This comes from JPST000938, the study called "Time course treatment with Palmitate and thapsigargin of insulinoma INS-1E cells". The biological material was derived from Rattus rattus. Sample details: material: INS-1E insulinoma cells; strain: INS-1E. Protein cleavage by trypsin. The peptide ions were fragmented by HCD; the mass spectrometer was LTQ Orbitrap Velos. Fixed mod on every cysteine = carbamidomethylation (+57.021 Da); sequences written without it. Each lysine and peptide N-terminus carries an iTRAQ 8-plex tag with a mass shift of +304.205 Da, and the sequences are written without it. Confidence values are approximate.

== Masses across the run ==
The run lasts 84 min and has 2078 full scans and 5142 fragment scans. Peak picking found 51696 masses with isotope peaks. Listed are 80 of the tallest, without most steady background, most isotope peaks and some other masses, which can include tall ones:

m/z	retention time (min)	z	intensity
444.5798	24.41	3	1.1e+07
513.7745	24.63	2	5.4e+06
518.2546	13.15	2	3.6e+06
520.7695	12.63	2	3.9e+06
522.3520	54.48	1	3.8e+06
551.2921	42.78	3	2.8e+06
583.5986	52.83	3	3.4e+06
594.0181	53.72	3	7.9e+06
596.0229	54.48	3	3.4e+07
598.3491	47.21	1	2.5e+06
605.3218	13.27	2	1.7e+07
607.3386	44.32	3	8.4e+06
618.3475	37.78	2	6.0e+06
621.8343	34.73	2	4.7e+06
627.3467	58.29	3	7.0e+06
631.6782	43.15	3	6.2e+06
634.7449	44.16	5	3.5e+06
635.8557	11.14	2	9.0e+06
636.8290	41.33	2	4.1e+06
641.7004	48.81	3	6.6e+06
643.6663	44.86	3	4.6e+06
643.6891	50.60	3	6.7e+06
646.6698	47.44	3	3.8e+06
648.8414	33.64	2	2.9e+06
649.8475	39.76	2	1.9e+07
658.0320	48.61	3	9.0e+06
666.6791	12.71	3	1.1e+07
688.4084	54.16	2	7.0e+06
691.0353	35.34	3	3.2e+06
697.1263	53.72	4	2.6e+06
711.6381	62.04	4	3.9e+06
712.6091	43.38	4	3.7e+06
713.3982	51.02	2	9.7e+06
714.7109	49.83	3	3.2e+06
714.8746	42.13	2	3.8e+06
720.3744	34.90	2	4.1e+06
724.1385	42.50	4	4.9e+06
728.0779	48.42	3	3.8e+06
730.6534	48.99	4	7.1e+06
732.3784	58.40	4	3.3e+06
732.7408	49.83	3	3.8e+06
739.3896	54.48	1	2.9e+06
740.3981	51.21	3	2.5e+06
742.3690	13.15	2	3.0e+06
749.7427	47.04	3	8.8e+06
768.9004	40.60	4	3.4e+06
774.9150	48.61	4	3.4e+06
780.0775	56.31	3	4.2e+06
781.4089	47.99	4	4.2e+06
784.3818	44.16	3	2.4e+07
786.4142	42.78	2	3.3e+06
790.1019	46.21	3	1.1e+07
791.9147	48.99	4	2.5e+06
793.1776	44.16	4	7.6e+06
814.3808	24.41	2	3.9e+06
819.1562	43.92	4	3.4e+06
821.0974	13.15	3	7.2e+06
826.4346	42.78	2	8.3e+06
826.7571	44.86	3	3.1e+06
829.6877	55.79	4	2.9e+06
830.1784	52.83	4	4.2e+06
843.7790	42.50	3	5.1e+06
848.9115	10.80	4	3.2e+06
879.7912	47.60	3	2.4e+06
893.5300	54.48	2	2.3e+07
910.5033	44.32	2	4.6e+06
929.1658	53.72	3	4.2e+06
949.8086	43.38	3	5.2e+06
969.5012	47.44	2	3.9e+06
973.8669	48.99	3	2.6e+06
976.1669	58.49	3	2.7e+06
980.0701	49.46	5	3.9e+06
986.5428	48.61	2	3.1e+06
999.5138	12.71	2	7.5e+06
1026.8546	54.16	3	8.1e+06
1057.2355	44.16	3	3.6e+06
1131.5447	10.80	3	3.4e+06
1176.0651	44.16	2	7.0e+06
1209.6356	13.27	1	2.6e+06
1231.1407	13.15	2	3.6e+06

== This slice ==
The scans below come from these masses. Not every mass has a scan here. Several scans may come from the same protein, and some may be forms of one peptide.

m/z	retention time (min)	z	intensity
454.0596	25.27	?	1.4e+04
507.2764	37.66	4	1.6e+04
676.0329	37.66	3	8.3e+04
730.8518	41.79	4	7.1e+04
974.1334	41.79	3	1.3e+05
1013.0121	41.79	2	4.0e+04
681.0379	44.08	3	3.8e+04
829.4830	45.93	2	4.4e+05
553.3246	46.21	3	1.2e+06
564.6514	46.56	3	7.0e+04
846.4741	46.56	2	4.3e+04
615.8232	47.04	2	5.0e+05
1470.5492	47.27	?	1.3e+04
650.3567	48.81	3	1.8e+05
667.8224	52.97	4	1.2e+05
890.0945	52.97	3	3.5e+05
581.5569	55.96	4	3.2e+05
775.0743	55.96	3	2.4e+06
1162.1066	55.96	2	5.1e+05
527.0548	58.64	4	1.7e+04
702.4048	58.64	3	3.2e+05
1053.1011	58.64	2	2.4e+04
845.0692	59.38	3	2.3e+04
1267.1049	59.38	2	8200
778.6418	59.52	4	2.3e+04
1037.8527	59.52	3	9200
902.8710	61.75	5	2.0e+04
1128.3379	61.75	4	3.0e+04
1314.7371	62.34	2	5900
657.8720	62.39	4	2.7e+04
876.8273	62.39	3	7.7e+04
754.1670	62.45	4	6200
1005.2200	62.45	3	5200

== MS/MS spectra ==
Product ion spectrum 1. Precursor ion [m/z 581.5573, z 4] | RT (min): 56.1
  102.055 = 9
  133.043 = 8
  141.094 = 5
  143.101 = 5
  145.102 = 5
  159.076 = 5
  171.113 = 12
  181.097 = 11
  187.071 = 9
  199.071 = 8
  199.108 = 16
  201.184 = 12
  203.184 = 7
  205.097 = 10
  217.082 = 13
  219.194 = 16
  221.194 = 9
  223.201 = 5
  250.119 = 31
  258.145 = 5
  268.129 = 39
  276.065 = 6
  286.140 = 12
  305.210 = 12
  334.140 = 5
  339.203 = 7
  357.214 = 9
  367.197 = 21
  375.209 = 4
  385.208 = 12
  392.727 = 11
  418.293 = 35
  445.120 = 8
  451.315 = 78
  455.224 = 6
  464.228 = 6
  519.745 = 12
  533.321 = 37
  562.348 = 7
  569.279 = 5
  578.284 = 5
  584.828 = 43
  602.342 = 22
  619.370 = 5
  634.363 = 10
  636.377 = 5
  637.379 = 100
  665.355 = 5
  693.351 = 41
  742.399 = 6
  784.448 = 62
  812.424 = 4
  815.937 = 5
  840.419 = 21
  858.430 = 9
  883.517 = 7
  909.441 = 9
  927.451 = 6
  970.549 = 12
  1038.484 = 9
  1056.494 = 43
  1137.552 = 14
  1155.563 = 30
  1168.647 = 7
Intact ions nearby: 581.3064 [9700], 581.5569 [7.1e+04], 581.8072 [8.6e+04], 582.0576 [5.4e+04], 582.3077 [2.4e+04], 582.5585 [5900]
Marked peaks:
451.315 y1 +K
637.379 y3 +GE
784.448 y4 +F
392.727 y4++
883.517 y5 +V
970.549 y6 +S
1168.647 y8 +PT
584.828 y8++
634.363 y9++ +V
742.399 y11++ +SE
815.937 y12++ +F
418.293 b1 +I
533.321 b2 +D
693.351 b3 +C
840.419 b4 +F
927.451 b5 +S
1056.494 b6 +E
1155.563 b7 +V
562.348 y2-H2O
619.370 y3-H2O
909.441 b5-H2O
1038.484 b6-H2O
1137.552 b7-H2O
665.355 a3
812.424 a4
159.076 int. GE-CO
171.113 int. PT-CO
181.097 int. PT-H2O
187.071 int. GE
199.071 int. SE-H2O
199.108 int. PT
205.097 int. FG
217.082 int. SE
268.129 int. PTS-H2O
276.065 int. DC
286.140 int. PTS
334.140 int. FGE
385.208 int. VPTS
102.055 immonium E
133.043 immonium C(cam)
305.210 tag ion
Candidate sequences:
* IDCFSEVPTSVFGEK | 0.99

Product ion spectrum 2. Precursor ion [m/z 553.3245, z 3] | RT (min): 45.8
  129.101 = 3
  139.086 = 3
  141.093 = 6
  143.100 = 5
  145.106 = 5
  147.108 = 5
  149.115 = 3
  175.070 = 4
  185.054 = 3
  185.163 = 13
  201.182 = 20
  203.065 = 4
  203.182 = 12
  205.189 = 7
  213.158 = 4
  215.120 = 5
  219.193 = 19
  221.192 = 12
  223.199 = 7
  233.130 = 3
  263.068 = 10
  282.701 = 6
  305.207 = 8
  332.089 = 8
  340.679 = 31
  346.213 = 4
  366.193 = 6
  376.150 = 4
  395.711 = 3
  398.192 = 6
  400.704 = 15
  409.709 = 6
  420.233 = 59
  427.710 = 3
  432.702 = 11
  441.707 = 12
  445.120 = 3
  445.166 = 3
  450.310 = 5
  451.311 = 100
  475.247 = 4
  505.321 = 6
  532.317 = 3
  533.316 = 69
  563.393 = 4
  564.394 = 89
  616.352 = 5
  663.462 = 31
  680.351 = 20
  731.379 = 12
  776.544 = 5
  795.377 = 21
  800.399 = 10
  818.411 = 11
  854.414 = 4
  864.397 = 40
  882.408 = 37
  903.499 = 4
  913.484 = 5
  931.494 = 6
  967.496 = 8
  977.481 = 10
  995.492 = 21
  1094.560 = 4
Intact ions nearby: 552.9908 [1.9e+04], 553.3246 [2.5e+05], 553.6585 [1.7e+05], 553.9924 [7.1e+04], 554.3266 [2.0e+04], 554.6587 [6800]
Marked peaks:
451.311 y1 +K
564.394 y2 +L
282.701 y2++
663.462 y3 +V
776.544 y4 +L
420.233 b1 +D
533.316 b2 +I
680.351 b3 +M(ox)
795.377 b4 +D
882.408 b5 +S
995.492 b6 +L
1094.560 b7 +V
616.352 b3-CH4SO
731.379 b4-CH4SO
818.411 b5-CH4SO
864.397 b5-H2O
931.494 b6-CH4SO
977.481 b6-H2O
505.321 a2
854.414 a5
967.496 a6
175.070 int. DS-CO
185.054 int. DS-H2O
185.163 int. LV-CO
203.065 int. DS
213.158 int. LV
263.068 int. M(ox)D
376.150 int. IM(ox)D
305.207 tag ion
Candidate sequences:
* DIM(ox)DSLVLK | 0.99

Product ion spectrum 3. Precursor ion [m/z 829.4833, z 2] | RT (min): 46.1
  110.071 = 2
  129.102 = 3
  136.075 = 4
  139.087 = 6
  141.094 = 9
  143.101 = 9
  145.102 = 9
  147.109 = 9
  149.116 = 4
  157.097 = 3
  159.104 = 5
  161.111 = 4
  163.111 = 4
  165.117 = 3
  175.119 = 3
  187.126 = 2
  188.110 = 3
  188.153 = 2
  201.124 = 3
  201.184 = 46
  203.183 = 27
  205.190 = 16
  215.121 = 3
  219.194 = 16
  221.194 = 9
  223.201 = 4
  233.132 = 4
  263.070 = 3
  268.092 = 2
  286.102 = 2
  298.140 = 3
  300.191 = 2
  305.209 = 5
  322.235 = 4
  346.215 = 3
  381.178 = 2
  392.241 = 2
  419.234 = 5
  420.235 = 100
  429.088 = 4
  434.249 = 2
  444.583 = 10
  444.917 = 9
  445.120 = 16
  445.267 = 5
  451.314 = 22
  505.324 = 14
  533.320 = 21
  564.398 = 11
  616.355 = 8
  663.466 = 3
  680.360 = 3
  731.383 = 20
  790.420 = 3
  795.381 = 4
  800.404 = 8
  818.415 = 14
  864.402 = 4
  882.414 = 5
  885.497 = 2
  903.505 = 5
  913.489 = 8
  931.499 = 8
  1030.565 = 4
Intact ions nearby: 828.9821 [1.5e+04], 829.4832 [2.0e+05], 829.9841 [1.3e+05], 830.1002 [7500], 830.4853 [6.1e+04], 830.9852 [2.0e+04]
Same neutral mass as scan 2, at another charge and at about the same time. Shared peaks include scan 2's b1, b2, b3, b4, b5, y1, y2 and y3.
Marked peaks:
451.314 y1 +K
564.398 y2 +L
663.466 y3 +V
420.235 b1 +D
533.320 b2 +I
680.360 b3 +M(ox)
795.381 b4 +D
882.414 b5 +S
616.355 b3-CH4SO
731.383 b4-CH4SO
818.415 b5-CH4SO
864.402 b5-H2O
931.499 b6-CH4SO
1030.565 b7-CH4SO
392.241 a1
505.324 a2
300.191 int. SLV
305.209 tag ion
Candidate sequences:
* DIM(ox)DSLVLK | 0.99

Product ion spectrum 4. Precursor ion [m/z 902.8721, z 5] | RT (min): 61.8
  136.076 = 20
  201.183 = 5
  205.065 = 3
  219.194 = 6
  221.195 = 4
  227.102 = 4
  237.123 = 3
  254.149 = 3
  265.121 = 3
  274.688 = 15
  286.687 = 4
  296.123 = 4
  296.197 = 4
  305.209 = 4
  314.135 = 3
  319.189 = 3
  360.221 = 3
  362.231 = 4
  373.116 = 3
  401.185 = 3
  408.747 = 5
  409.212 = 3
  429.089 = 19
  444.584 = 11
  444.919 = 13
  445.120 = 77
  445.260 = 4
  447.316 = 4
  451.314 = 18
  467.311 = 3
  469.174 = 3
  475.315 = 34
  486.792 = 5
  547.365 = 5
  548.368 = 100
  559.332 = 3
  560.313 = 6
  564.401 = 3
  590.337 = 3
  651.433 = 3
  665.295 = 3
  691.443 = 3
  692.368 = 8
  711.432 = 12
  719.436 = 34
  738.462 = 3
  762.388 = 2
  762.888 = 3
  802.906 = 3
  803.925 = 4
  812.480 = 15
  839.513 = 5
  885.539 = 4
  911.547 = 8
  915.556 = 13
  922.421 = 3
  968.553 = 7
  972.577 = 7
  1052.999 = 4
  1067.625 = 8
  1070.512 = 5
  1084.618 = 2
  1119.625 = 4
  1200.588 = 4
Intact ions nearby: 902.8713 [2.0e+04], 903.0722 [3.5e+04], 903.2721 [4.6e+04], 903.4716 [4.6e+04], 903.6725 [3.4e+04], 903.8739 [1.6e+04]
Marked peaks:
451.314 y1 +K
548.368 y2 +P
274.688 y2++
711.432 y3 +Y
812.480 y4 +T
911.547 y5 +V
362.231 b1 +G
475.315 b2 +I
719.436 b4 +PF
915.556 b6 +PV
972.577 b7 +G
447.316 a2
691.443 a4
205.065 int. GM(ox)
227.102 int. PE
237.123 int. YT-CO
254.149 int. PVG
265.121 int. YT
296.123 int. PES-H2O
314.135 int. PES
360.221 int. FIV
401.185 int. PVGM(ox)
469.174 int. GM(ox)YT
665.295 int. PVGM(ox)YT
136.076 immonium Y
305.209 tag ion
Candidate sequences:
* GIPFPVGM(ox)YTPESLSLAENTSNVRDDDIFIVTYPK | 0.90

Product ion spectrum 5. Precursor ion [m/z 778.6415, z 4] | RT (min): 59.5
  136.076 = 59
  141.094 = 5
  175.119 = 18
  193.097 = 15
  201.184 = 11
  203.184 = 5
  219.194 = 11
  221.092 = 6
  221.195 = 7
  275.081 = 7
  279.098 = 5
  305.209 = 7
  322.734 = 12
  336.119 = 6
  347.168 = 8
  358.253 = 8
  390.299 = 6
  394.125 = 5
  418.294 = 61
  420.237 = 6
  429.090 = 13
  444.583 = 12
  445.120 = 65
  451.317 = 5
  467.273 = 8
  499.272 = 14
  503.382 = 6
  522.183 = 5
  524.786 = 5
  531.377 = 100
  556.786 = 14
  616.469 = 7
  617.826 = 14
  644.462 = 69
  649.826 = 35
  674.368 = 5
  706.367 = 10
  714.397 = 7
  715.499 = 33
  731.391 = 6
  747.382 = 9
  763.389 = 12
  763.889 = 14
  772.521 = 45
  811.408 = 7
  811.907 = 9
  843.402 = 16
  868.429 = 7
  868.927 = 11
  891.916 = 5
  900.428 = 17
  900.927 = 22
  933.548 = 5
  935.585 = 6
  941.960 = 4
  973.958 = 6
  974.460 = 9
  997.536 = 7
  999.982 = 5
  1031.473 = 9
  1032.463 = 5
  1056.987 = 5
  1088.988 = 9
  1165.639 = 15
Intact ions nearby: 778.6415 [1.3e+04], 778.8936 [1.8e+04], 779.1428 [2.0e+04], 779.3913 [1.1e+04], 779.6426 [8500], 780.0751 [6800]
Marked peaks:
175.119 y1 +R
347.168 y3 +GD
997.536 y6 +AM(ox)K
499.272 y6++
556.786 y7++ +D
649.826 y8++ +W
706.367 y9++ +I
763.389 y10++ +N
843.402 y11++ +C
900.428 y12++ +N
973.958 y13++ +F
1031.473 y14++ +D
1088.988 y15++ +D
418.294 b1 +L
531.377 b2 +L
644.462 b3 +L
715.499 b4 +A
772.521 b5 +G
935.585 b6 +Y
1165.639 b8 +DD
933.548 y6-CH4SO
467.273 y6-CH4SO++
524.786 y7-CH4SO++
617.826 y8-CH4SO++
674.368 y9-CH4SO++
731.391 y10-CH4SO++
811.408 y11-CH4SO++
868.429 y12-CH4SO++
891.916 y12-NH3++
941.960 y13-CH4SO++
1056.987 y15-CH4SO++
390.299 a1
503.382 a2
616.469 a3
193.097 int. GY-CO
221.092 int. GY
275.081 int. NC
279.098 int. YD
336.119 int. GYD
394.125 int. YDD
136.076 immonium Y
305.209 tag ion
763.889 y10++ isotope
811.907 y11-CH4SO++ isotope
868.927 y12-CH4SO++ isotope
900.927 y12++ isotope
974.460 y13++ isotope
Candidate sequences:
* LLLAGYDDFNCNIWDAM(ox)KGDR | 0.99

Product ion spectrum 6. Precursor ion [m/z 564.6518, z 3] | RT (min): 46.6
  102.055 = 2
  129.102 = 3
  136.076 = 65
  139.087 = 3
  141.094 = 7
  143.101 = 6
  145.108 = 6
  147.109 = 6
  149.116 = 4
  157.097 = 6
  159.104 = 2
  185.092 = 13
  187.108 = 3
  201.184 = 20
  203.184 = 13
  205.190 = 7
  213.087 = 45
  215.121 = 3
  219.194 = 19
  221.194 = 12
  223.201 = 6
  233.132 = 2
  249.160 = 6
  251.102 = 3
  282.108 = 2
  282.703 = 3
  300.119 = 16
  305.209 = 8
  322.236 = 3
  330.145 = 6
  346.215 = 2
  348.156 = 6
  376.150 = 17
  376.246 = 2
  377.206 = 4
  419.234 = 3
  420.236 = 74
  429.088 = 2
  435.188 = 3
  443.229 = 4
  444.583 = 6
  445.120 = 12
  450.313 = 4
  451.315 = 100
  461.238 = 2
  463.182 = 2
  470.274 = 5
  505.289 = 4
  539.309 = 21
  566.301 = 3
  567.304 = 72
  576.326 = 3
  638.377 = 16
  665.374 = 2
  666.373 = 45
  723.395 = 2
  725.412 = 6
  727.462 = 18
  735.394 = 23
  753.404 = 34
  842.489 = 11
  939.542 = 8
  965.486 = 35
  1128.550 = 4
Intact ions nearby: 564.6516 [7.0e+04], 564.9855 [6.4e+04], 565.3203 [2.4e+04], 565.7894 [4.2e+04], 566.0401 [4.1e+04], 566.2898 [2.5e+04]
Marked peaks:
451.315 y1 +K
282.703 y2++ +L
727.462 y3 +Y
842.489 y4 +D
939.542 y5 +P
470.274 y5++
420.236 b1 +D
567.304 b2 +F
666.373 b3 +V
753.404 b4 +S
965.486 b6 +PD
1128.550 b7 +Y
735.394 b4-H2O
539.309 a2
638.377 a3
725.412 a4
157.097 int. SP-CO
185.092 int. SP
187.108 int. VS
213.087 int. PD
282.108 int. SPD-H2O
300.119 int. SPD
376.150 int. PDY
463.182 int. SPDY
136.076 immonium Y
305.209 tag ion
Candidate sequences:
* DFVSPDYLK | 0.99

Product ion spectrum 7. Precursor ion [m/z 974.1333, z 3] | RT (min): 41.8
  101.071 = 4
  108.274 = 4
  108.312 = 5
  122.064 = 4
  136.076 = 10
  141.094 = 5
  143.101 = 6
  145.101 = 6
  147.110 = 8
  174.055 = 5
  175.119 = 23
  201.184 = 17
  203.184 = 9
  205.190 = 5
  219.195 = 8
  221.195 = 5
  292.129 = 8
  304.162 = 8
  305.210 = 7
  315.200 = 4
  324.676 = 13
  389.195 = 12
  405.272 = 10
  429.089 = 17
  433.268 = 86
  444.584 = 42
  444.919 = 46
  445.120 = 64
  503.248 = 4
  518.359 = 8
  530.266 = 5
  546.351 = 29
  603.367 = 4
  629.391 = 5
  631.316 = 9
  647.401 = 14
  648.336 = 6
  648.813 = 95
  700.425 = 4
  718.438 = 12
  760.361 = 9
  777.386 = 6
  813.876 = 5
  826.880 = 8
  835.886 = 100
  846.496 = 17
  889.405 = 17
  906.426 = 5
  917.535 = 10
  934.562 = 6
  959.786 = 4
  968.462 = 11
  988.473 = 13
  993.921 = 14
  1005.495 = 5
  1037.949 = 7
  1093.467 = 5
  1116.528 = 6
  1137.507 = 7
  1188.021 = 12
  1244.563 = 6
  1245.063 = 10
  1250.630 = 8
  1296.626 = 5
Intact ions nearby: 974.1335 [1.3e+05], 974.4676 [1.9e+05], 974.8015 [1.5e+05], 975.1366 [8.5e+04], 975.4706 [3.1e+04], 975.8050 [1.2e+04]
Marked peaks:
175.119 y1 +R
304.162 y2 +E
648.336 y5 +TSR
324.676 y5++
777.386 y6 +E
389.195 y6++
906.426 y7 +E
1005.495 y8 +V
503.248 y8++
1296.626 y10 +YQ
648.813 y10++
835.886 y14++
1037.949 y17++ +AW(diox)D
1137.507 y19++ +AQ
1188.021 y20++ +T
1244.563 y21++ +I
433.268 b1 +Q
546.351 b2 +I
647.401 b3 +T
718.438 b4 +A
846.496 b5 +Q
917.535 b6 +A
1250.630 b8 +W(diox)D
530.266 y4-NH3
631.316 y5-NH3
760.361 y6-NH3
889.405 y7-NH3
988.473 y8-NH3
1116.528 y9-NH3
826.880 y14-H2O++
993.921 y16-NH3++
1093.467 y18-NH3++
629.391 b3-H2O
700.425 b4-H2O
405.272 a1
518.359 a2
968.462 precursor-NH3+++
292.129 int. YQ
101.071 immonium Q
136.076 immonium Y
305.210 tag ion
1245.063 y21++ isotope
Candidate sequences:
* QITAQAW(diox)DGTTDYQVEETSRER | 0.90

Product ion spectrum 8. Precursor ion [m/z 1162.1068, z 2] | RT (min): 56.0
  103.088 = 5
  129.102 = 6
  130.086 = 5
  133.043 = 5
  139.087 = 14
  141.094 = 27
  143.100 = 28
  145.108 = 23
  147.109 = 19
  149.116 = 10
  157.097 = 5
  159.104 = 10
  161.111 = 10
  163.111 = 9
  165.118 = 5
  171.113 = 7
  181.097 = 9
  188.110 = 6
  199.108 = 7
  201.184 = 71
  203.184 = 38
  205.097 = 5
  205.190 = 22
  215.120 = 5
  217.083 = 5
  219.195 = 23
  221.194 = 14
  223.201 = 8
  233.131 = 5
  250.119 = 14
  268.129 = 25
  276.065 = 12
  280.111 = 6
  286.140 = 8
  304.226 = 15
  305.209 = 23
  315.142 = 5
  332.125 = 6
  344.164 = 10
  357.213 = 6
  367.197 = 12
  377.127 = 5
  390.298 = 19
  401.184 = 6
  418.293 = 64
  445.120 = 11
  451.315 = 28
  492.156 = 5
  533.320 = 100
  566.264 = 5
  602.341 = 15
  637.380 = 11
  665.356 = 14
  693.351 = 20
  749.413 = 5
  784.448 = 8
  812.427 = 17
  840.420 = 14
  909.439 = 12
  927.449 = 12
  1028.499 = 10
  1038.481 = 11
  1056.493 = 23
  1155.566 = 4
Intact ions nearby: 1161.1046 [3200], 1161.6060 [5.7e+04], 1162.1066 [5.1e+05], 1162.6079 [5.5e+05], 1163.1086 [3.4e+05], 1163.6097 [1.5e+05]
The same neutral mass as scan 1, at another charge and at about the same time. Recurring here: scan 1's b3, b4, b5, b6, b7, y1, y3 and y4.
Marked peaks:
451.315 y1 +K
637.380 y3 +GE
784.448 y4 +F
418.293 b1 +I
533.320 b2 +D
693.351 b3 +C
840.420 b4 +F
927.449 b5 +S
1056.493 b6 +E
1155.566 b7 +V
909.439 b5-H2O
1038.481 b6-H2O
390.298 a1
665.356 a3
812.427 a4
1028.499 a6
268.129 int. PTS-H2O
286.140 int. PTS
133.043 immonium C(cam)
305.209 tag ion
Candidate sequences:
* IDCFSEVPTSVFGEK | 0.99

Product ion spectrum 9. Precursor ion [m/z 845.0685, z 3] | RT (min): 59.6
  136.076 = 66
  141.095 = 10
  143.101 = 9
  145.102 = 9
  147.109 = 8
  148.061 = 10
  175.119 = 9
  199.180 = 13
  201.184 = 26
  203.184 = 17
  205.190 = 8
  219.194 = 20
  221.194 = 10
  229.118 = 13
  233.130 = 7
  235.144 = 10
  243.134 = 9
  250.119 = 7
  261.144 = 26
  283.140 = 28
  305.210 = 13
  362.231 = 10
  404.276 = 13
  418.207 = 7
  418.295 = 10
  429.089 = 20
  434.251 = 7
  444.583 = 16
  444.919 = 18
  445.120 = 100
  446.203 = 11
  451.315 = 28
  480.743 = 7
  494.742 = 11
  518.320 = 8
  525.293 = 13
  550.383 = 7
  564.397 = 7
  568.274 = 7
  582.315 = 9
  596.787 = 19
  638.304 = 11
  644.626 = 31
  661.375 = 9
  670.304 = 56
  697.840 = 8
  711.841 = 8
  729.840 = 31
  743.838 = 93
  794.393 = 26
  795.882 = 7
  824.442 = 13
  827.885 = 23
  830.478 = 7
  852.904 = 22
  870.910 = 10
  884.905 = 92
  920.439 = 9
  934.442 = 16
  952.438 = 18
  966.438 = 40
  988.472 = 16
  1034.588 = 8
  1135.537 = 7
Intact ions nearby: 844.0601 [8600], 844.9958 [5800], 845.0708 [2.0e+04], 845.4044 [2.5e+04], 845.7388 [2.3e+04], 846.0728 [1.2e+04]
Marked peaks:
148.061 y1 +E
261.144 y2 +I
362.231 b1 +G
525.293 b2 +Y
582.315 b3 +G
794.393 b5 +PD
988.472 b7 +GH
494.742 b7++
1135.537 b8 +F
568.274 b8++
596.787 b9++ +G
670.304 b10++ +M(ox)
743.838 b11++ +F
827.885 b13++ +PA
884.905 b14++ +N
966.438 b15++ +Y
243.134 y2-H2O
229.118 int. VE
283.140 int. PAN
446.203 int. PANY
136.076 immonium Y
305.210 tag ion
Candidate sequences:
* GYGPDGHFGM(ox)FPANYVELIE | 0.99

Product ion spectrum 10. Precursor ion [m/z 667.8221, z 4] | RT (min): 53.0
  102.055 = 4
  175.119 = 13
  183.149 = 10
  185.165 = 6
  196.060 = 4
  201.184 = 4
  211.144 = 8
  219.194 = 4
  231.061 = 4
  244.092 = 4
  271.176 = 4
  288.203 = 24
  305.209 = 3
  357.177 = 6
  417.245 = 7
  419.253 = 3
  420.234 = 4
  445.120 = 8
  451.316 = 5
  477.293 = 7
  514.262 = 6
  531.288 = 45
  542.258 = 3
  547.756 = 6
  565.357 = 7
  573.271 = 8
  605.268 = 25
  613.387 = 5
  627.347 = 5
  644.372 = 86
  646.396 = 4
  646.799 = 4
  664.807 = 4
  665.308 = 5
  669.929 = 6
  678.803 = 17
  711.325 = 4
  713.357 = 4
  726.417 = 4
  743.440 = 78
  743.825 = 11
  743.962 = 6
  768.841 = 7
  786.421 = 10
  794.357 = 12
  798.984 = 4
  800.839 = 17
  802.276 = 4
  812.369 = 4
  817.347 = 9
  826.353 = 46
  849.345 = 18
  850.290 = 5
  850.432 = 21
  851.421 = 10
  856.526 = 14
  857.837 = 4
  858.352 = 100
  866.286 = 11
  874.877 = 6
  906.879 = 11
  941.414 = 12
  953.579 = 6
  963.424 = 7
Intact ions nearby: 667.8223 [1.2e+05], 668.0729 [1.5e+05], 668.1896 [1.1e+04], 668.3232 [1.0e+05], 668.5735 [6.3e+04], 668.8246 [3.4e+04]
Marked peaks:
175.119 y1 +R
288.203 y2 +I
417.245 y3 +E
531.288 y4 +N
644.372 y5 +L
743.440 y6 +V
856.526 y7 +L
953.579 y8 +P
477.293 y8++
419.253 b1 +N
713.357 b3 +M(ox)F
547.756 b6++ +HPM(ox)
605.268 b7++ +D
678.803 b8++ +F
800.839 b10++ +ED
858.352 b11++ +D
906.879 b12++ +P
963.424 b13++ +L
271.176 y2-NH3
514.262 y4-NH3
627.347 y5-NH3
726.417 y6-NH3
786.421 b4-CH4SO
849.345 b11-H2O++
183.149 int. PL-CO
211.144 int. PL
231.061 int. DD
244.092 int. NE
357.177 int. LNE
102.055 immonium E
305.209 tag ion
Candidate sequences:
* NM(ox)FHPM(ox)DFEDDPLVLNEIR | 0.99

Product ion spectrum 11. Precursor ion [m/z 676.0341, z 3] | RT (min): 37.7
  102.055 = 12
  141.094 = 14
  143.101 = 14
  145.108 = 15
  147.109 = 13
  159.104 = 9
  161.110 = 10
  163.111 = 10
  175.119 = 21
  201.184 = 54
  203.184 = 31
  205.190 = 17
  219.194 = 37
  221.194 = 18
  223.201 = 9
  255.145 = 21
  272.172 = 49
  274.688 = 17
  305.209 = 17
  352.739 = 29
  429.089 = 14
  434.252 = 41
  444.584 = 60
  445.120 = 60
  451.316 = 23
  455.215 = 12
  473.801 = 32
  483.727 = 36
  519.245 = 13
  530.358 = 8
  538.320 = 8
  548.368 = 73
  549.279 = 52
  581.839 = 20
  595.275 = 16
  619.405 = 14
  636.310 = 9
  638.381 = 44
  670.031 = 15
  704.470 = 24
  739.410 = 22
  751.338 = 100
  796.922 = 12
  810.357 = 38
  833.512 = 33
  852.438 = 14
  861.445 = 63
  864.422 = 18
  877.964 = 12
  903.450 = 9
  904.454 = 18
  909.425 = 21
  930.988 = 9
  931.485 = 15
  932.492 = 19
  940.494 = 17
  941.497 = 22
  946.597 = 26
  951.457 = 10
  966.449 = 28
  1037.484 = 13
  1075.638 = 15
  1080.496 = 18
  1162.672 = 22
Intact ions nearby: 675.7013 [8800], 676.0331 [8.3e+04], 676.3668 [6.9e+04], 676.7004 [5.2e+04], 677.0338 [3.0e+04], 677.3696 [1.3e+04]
Marked peaks:
175.119 y1 +R
272.172 y2 +P
704.470 y3 +K
352.739 y3++
833.512 y4 +E
946.597 y5 +L
473.801 y5++
1075.638 y6 +E
538.320 y6++
1162.672 y7 +S
581.839 y7++
638.381 y8++ +L
739.410 y10++ +SD
796.922 y11++ +D
434.252 b1 +E
549.279 b2 +D
636.310 b3 +S
751.338 b4 +D
864.422 b5 +L
951.457 b6 +S
1080.496 b7 +E
877.964 b10++ +LEK
255.145 y2-NH3
670.031 precursor-H2O+++
530.358 int. KP
102.055 immonium E
305.209 tag ion
Candidate sequences:
* EDSDLSELEKPR | 0.99

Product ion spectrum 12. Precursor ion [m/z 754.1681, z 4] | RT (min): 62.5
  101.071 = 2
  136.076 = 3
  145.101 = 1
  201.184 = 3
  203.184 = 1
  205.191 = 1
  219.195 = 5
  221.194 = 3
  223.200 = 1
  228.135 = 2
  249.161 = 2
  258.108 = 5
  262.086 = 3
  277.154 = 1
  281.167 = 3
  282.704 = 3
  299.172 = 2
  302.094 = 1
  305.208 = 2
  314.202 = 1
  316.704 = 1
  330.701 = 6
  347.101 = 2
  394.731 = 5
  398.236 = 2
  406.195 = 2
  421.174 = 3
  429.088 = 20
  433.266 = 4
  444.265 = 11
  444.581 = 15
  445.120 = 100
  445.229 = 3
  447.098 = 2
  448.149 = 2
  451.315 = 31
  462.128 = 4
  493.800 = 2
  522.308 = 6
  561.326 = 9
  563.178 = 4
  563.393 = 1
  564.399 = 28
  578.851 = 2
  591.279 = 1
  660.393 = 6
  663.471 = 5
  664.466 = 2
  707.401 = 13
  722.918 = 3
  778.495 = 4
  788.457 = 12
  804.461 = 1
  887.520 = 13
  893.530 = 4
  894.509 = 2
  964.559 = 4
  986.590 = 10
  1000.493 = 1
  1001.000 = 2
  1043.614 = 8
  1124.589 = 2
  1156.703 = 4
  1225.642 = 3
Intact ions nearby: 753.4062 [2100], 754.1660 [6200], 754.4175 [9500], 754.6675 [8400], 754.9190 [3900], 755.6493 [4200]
Marked peaks:
451.315 y1 +K
564.399 y2 +I
282.704 y2++
663.471 y3 +V
778.495 y4 +D
893.530 y5 +D
964.559 y6 +A
1124.589 y7 +C
1225.642 y8 +T
433.266 b1 +Q
561.326 b2 +Q
660.393 b3 +V
788.457 b4 +Q
887.520 b5 +V
986.590 b6 +V
1043.614 b7 +G
1156.703 b8 +L
299.172 int. GLQ
302.094 int. ADD
314.202 int. LVT
347.101 int. CAD
398.236 int. VGLQ
406.195 int. EYL
421.174 int. QEY
448.149 int. TCAD
462.128 int. CADD
101.071 immonium Q
136.076 immonium Y
305.208 tag ion
664.466 y3 isotope
Candidate sequences:
* QQVQVVGLQEYLVTCADDVIK | 0.99

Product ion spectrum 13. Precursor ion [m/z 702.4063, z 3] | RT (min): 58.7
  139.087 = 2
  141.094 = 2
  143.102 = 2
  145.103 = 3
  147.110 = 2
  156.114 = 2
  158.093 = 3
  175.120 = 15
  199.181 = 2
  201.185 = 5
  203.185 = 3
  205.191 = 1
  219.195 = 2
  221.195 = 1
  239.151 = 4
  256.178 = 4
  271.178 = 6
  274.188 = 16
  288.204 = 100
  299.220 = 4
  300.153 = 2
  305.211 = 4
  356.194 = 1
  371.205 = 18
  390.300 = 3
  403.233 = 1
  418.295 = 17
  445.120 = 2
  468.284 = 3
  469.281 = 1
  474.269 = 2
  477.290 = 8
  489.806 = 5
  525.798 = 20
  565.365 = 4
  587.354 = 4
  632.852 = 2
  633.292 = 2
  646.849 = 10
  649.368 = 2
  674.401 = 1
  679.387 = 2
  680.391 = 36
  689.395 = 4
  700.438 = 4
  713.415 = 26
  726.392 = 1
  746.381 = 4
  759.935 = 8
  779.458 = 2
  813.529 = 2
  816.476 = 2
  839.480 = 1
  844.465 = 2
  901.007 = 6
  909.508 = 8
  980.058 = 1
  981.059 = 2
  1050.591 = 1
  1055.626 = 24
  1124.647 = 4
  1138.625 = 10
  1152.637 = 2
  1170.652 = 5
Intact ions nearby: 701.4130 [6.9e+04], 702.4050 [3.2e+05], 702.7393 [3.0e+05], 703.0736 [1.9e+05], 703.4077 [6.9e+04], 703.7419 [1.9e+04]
Marked peaks:
175.120 y1 +R
288.204 y2 +L
403.233 y3 +D
474.269 y4 +A
587.354 y5 +I
700.438 y6 +L
813.529 y7 +I
1055.626 y10 +GGQ
1170.652 y11 +N(deam)
713.415 y13++ +VR
844.465 y15++ +FD
418.295 b1 +I
565.365 b2 +F
680.391 b3 +D
779.458 b4 +V
468.284 b5++ +R
1050.591 b6 +N(deam)
525.798 b6++
646.849 b9++ +GGQ
759.935 b11++ +IL
816.476 b12++ +I
909.508 b14++ +AD
158.093 y1-NH3
271.178 y2-NH3
1152.637 y11-H2O
390.300 a1
256.178 int. VR
300.153 int. IAD
356.194 int. GGQI
371.205 int. DVR
305.211 tag ion
Candidate sequences:
* IFDVRN(deam)GGQILIADLR | 0.99

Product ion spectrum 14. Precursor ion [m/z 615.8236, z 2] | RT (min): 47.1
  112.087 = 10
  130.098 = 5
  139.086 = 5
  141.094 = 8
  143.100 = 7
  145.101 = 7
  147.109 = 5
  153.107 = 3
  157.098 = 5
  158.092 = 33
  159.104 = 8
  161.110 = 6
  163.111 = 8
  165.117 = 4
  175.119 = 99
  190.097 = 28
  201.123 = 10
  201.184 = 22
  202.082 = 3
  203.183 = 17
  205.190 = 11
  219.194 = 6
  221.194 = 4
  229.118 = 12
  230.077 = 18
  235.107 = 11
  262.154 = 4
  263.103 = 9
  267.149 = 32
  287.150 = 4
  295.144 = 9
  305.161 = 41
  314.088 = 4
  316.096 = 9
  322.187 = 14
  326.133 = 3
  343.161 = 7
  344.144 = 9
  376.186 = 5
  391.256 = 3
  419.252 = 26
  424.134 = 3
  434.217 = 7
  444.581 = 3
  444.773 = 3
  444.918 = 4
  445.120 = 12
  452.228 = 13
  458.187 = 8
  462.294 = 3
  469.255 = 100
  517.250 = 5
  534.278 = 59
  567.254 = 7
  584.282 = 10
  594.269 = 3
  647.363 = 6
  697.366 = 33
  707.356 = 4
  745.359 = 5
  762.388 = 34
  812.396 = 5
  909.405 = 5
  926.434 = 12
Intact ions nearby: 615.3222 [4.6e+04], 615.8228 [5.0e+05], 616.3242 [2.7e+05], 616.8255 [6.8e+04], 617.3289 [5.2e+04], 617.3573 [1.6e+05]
Marked peaks:
175.119 y1 +R
322.187 y2 +F
469.255 y3 +F
584.282 y4 +D
697.366 y5 +I
812.396 y6 +D
419.252 b1 +N
534.278 b2 +D
647.363 b3 +I
762.388 b4 +D
158.092 y1-NH3
305.161 y2-NH3
452.228 y3-NH3
567.254 y4-NH3
517.250 b2-NH3
745.359 b4-NH3
391.256 a1
201.123 int. DI-CO
229.118 int. DI
235.107 int. DF-CO
263.103 int. DF
267.149 int. FF-CO
295.144 int. FF
344.144 int. DID
376.186 int. IDF
112.087 immonium R-NH3
Candidate sequences:
* NDIDFFR | 0.99

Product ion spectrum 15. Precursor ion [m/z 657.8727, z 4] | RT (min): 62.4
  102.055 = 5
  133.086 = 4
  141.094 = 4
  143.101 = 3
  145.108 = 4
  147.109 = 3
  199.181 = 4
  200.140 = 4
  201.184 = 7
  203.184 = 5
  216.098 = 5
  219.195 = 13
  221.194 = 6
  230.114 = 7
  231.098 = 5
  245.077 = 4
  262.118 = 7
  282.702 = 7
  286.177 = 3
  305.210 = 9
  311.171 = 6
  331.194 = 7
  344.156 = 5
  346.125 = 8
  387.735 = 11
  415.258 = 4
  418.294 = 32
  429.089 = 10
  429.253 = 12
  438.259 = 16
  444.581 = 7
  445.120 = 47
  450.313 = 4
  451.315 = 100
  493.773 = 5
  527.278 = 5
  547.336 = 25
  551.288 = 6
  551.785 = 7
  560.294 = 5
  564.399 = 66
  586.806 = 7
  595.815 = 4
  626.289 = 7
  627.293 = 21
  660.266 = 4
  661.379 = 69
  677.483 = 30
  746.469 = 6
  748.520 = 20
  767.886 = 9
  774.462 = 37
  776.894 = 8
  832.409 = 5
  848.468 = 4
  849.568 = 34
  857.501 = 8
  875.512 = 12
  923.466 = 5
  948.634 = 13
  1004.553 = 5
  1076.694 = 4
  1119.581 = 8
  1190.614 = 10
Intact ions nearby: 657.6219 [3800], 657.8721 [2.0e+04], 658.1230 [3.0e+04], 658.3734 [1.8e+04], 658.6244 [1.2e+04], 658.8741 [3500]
Marked peaks:
451.315 y1 +K
564.399 y2 +I
282.702 y2++
677.483 y3 +L
748.520 y4 +A
849.568 y5 +T
948.634 y6 +V
1076.694 y7 +Q
418.294 b1 +I
547.336 b2 +E
661.379 b3 +N
774.462 b4 +L
875.512 b5 +T
1004.553 b6 +E
1119.581 b7 +D
1190.614 b8 +A
857.501 b5-H2O
746.469 a4
216.098 int. NT
230.114 int. TQ
231.098 int. TE
245.077 int. ED
262.118 int. FN
286.177 int. TAL
344.156 int. NTQ
346.125 int. TED
102.055 immonium E
305.210 tag ion
Candidate sequences:
* IENLTEDAFNTQVTALIK | 0.99

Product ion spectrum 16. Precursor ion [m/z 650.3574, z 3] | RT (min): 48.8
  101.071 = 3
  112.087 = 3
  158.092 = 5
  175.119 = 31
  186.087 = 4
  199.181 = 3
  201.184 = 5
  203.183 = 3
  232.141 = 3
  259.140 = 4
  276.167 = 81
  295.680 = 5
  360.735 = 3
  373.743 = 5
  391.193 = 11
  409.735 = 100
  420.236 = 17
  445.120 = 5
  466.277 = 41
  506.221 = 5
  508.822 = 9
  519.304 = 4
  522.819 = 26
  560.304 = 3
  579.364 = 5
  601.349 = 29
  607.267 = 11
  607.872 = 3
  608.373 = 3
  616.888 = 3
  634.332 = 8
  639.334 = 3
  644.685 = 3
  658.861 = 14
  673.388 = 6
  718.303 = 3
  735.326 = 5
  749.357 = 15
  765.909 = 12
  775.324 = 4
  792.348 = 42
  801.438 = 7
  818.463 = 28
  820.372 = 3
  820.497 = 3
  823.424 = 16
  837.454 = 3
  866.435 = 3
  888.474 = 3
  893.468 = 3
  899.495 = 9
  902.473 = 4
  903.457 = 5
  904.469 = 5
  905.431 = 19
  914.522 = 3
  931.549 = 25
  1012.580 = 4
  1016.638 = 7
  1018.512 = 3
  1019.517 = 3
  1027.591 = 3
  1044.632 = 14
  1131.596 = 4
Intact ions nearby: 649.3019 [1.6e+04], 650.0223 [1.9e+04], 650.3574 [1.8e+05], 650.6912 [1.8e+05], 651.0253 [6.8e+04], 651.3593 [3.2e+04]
Marked peaks:
175.119 y1 +R
276.167 y2 +T
391.193 y3 +D
506.221 y4 +D
607.267 y5 +T
735.326 y6 +Q
792.348 y7 +G
905.431 y8 +L
1018.512 y9 +L
1131.596 y10 +L
295.680 b2++ +RE
818.463 b4 +ID
409.735 b4++
931.549 b5 +L
466.277 b5++
1044.632 b6 +L
522.819 b6++
579.364 b7++ +L
607.872 b8++ +G
837.454 b12++
158.092 y1-NH3
259.140 y2-NH3
718.303 y6-NH3
775.324 y7-NH3
801.438 b4-NH3
914.522 b5-NH3
1016.638 a6
644.685 precursor-NH3+++
186.087 int. GQ
101.071 immonium Q
112.087 immonium R-NH3
608.373 b8++ isotope
1019.517 y9 isotope
Candidate sequences:
* REIDLLLGQTDDTR | 0.99

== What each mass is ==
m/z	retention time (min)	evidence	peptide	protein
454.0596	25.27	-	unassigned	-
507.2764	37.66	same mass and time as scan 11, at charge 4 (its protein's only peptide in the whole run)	EDSDLSELEKPR	Pds5b (rests on one peptide)
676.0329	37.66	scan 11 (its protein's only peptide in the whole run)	EDSDLSELEKPR	Pds5b (rests on one peptide)
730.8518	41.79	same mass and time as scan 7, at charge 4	QITAQAW(diox)DGTTDYQVEETSRER	Htatsf1
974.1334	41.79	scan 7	QITAQAW(diox)DGTTDYQVEETSRER	Htatsf1
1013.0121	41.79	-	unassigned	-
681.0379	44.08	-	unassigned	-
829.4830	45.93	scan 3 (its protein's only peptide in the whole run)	DIM(ox)DSLVLK	Lrrc47 (rests on one peptide)
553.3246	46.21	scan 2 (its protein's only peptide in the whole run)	DIM(ox)DSLVLK	Lrrc47 (rests on one peptide)
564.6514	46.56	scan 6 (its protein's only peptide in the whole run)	DFVSPDYLK	Gde1 (rests on one peptide)
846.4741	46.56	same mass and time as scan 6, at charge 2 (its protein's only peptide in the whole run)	DFVSPDYLK	Gde1 (rests on one peptide)
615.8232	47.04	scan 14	NDIDFFR	Btaf1
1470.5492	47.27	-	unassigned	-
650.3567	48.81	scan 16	REIDLLLGQTDDTR	Snrnp200
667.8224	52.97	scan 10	NM(ox)FHPM(ox)DFEDDPLVLNEIR	Htatsf1
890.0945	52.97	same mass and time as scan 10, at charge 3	NM(ox)FHPM(ox)DFEDDPLVLNEIR	Htatsf1
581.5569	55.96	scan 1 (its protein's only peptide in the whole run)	IDCFSEVPTSVFGEK	Nop56 (rests on one peptide)
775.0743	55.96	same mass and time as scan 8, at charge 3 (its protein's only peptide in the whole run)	IDCFSEVPTSVFGEK	Nop56 (rests on one peptide)
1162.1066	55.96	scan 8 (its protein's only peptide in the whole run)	IDCFSEVPTSVFGEK	Nop56 (rests on one peptide)
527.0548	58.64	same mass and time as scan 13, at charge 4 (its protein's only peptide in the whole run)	IFDVRN(deam)GGQILIADLR	Sec13 (rests on one peptide)
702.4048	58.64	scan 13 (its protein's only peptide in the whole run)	IFDVRN(deam)GGQILIADLR	Sec13 (rests on one peptide)
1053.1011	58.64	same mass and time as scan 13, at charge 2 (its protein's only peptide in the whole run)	IFDVRN(deam)GGQILIADLR	Sec13 (rests on one peptide)
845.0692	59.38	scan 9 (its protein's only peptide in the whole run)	GYGPDGHFGM(ox)FPANYVELIE	Dbnl (rests on one peptide)
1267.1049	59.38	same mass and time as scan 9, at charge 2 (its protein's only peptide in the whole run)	GYGPDGHFGM(ox)FPANYVELIE	Dbnl (rests on one peptide)
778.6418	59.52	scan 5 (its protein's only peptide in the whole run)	LLLAGYDDFNCNIWDAM(ox)KGDR	Gnb2 (rests on one peptide)
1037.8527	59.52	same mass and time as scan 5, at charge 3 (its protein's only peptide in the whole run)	LLLAGYDDFNCNIWDAM(ox)KGDR	Gnb2 (rests on one peptide)
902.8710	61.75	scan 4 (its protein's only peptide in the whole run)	GIPFPVGM(ox)YTPESLSLAENTSNVRDDDIFIVTYPK	Sult2b1 (rests on one peptide)
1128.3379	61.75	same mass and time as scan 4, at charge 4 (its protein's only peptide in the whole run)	GIPFPVGM(ox)YTPESLSLAENTSNVRDDDIFIVTYPK	Sult2b1 (rests on one peptide)
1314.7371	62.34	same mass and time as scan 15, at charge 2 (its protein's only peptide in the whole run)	IENLTEDAFNTQVTALIK	Nrdc (rests on one peptide)
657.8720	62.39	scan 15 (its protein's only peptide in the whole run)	IENLTEDAFNTQVTALIK	Nrdc (rests on one peptide)
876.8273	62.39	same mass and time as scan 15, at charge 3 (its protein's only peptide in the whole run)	IENLTEDAFNTQVTALIK	Nrdc (rests on one peptide)
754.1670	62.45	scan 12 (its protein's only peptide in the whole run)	QQVQVVGLQEYLVTCADDVIK	Kif2c (rests on one peptide)
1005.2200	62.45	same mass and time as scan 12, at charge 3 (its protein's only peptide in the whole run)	QQVQVVGLQEYLVTCADDVIK	Kif2c (rests on one peptide)

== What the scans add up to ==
- Scans 7 and 10: 2 peptides of 17S U2 SnRNP complex component HTATSF1 (Htatsf1, A6KSQ2, Rattus norvegicus). These scans cover residues 270-288 and 341-362 of its 776 residues.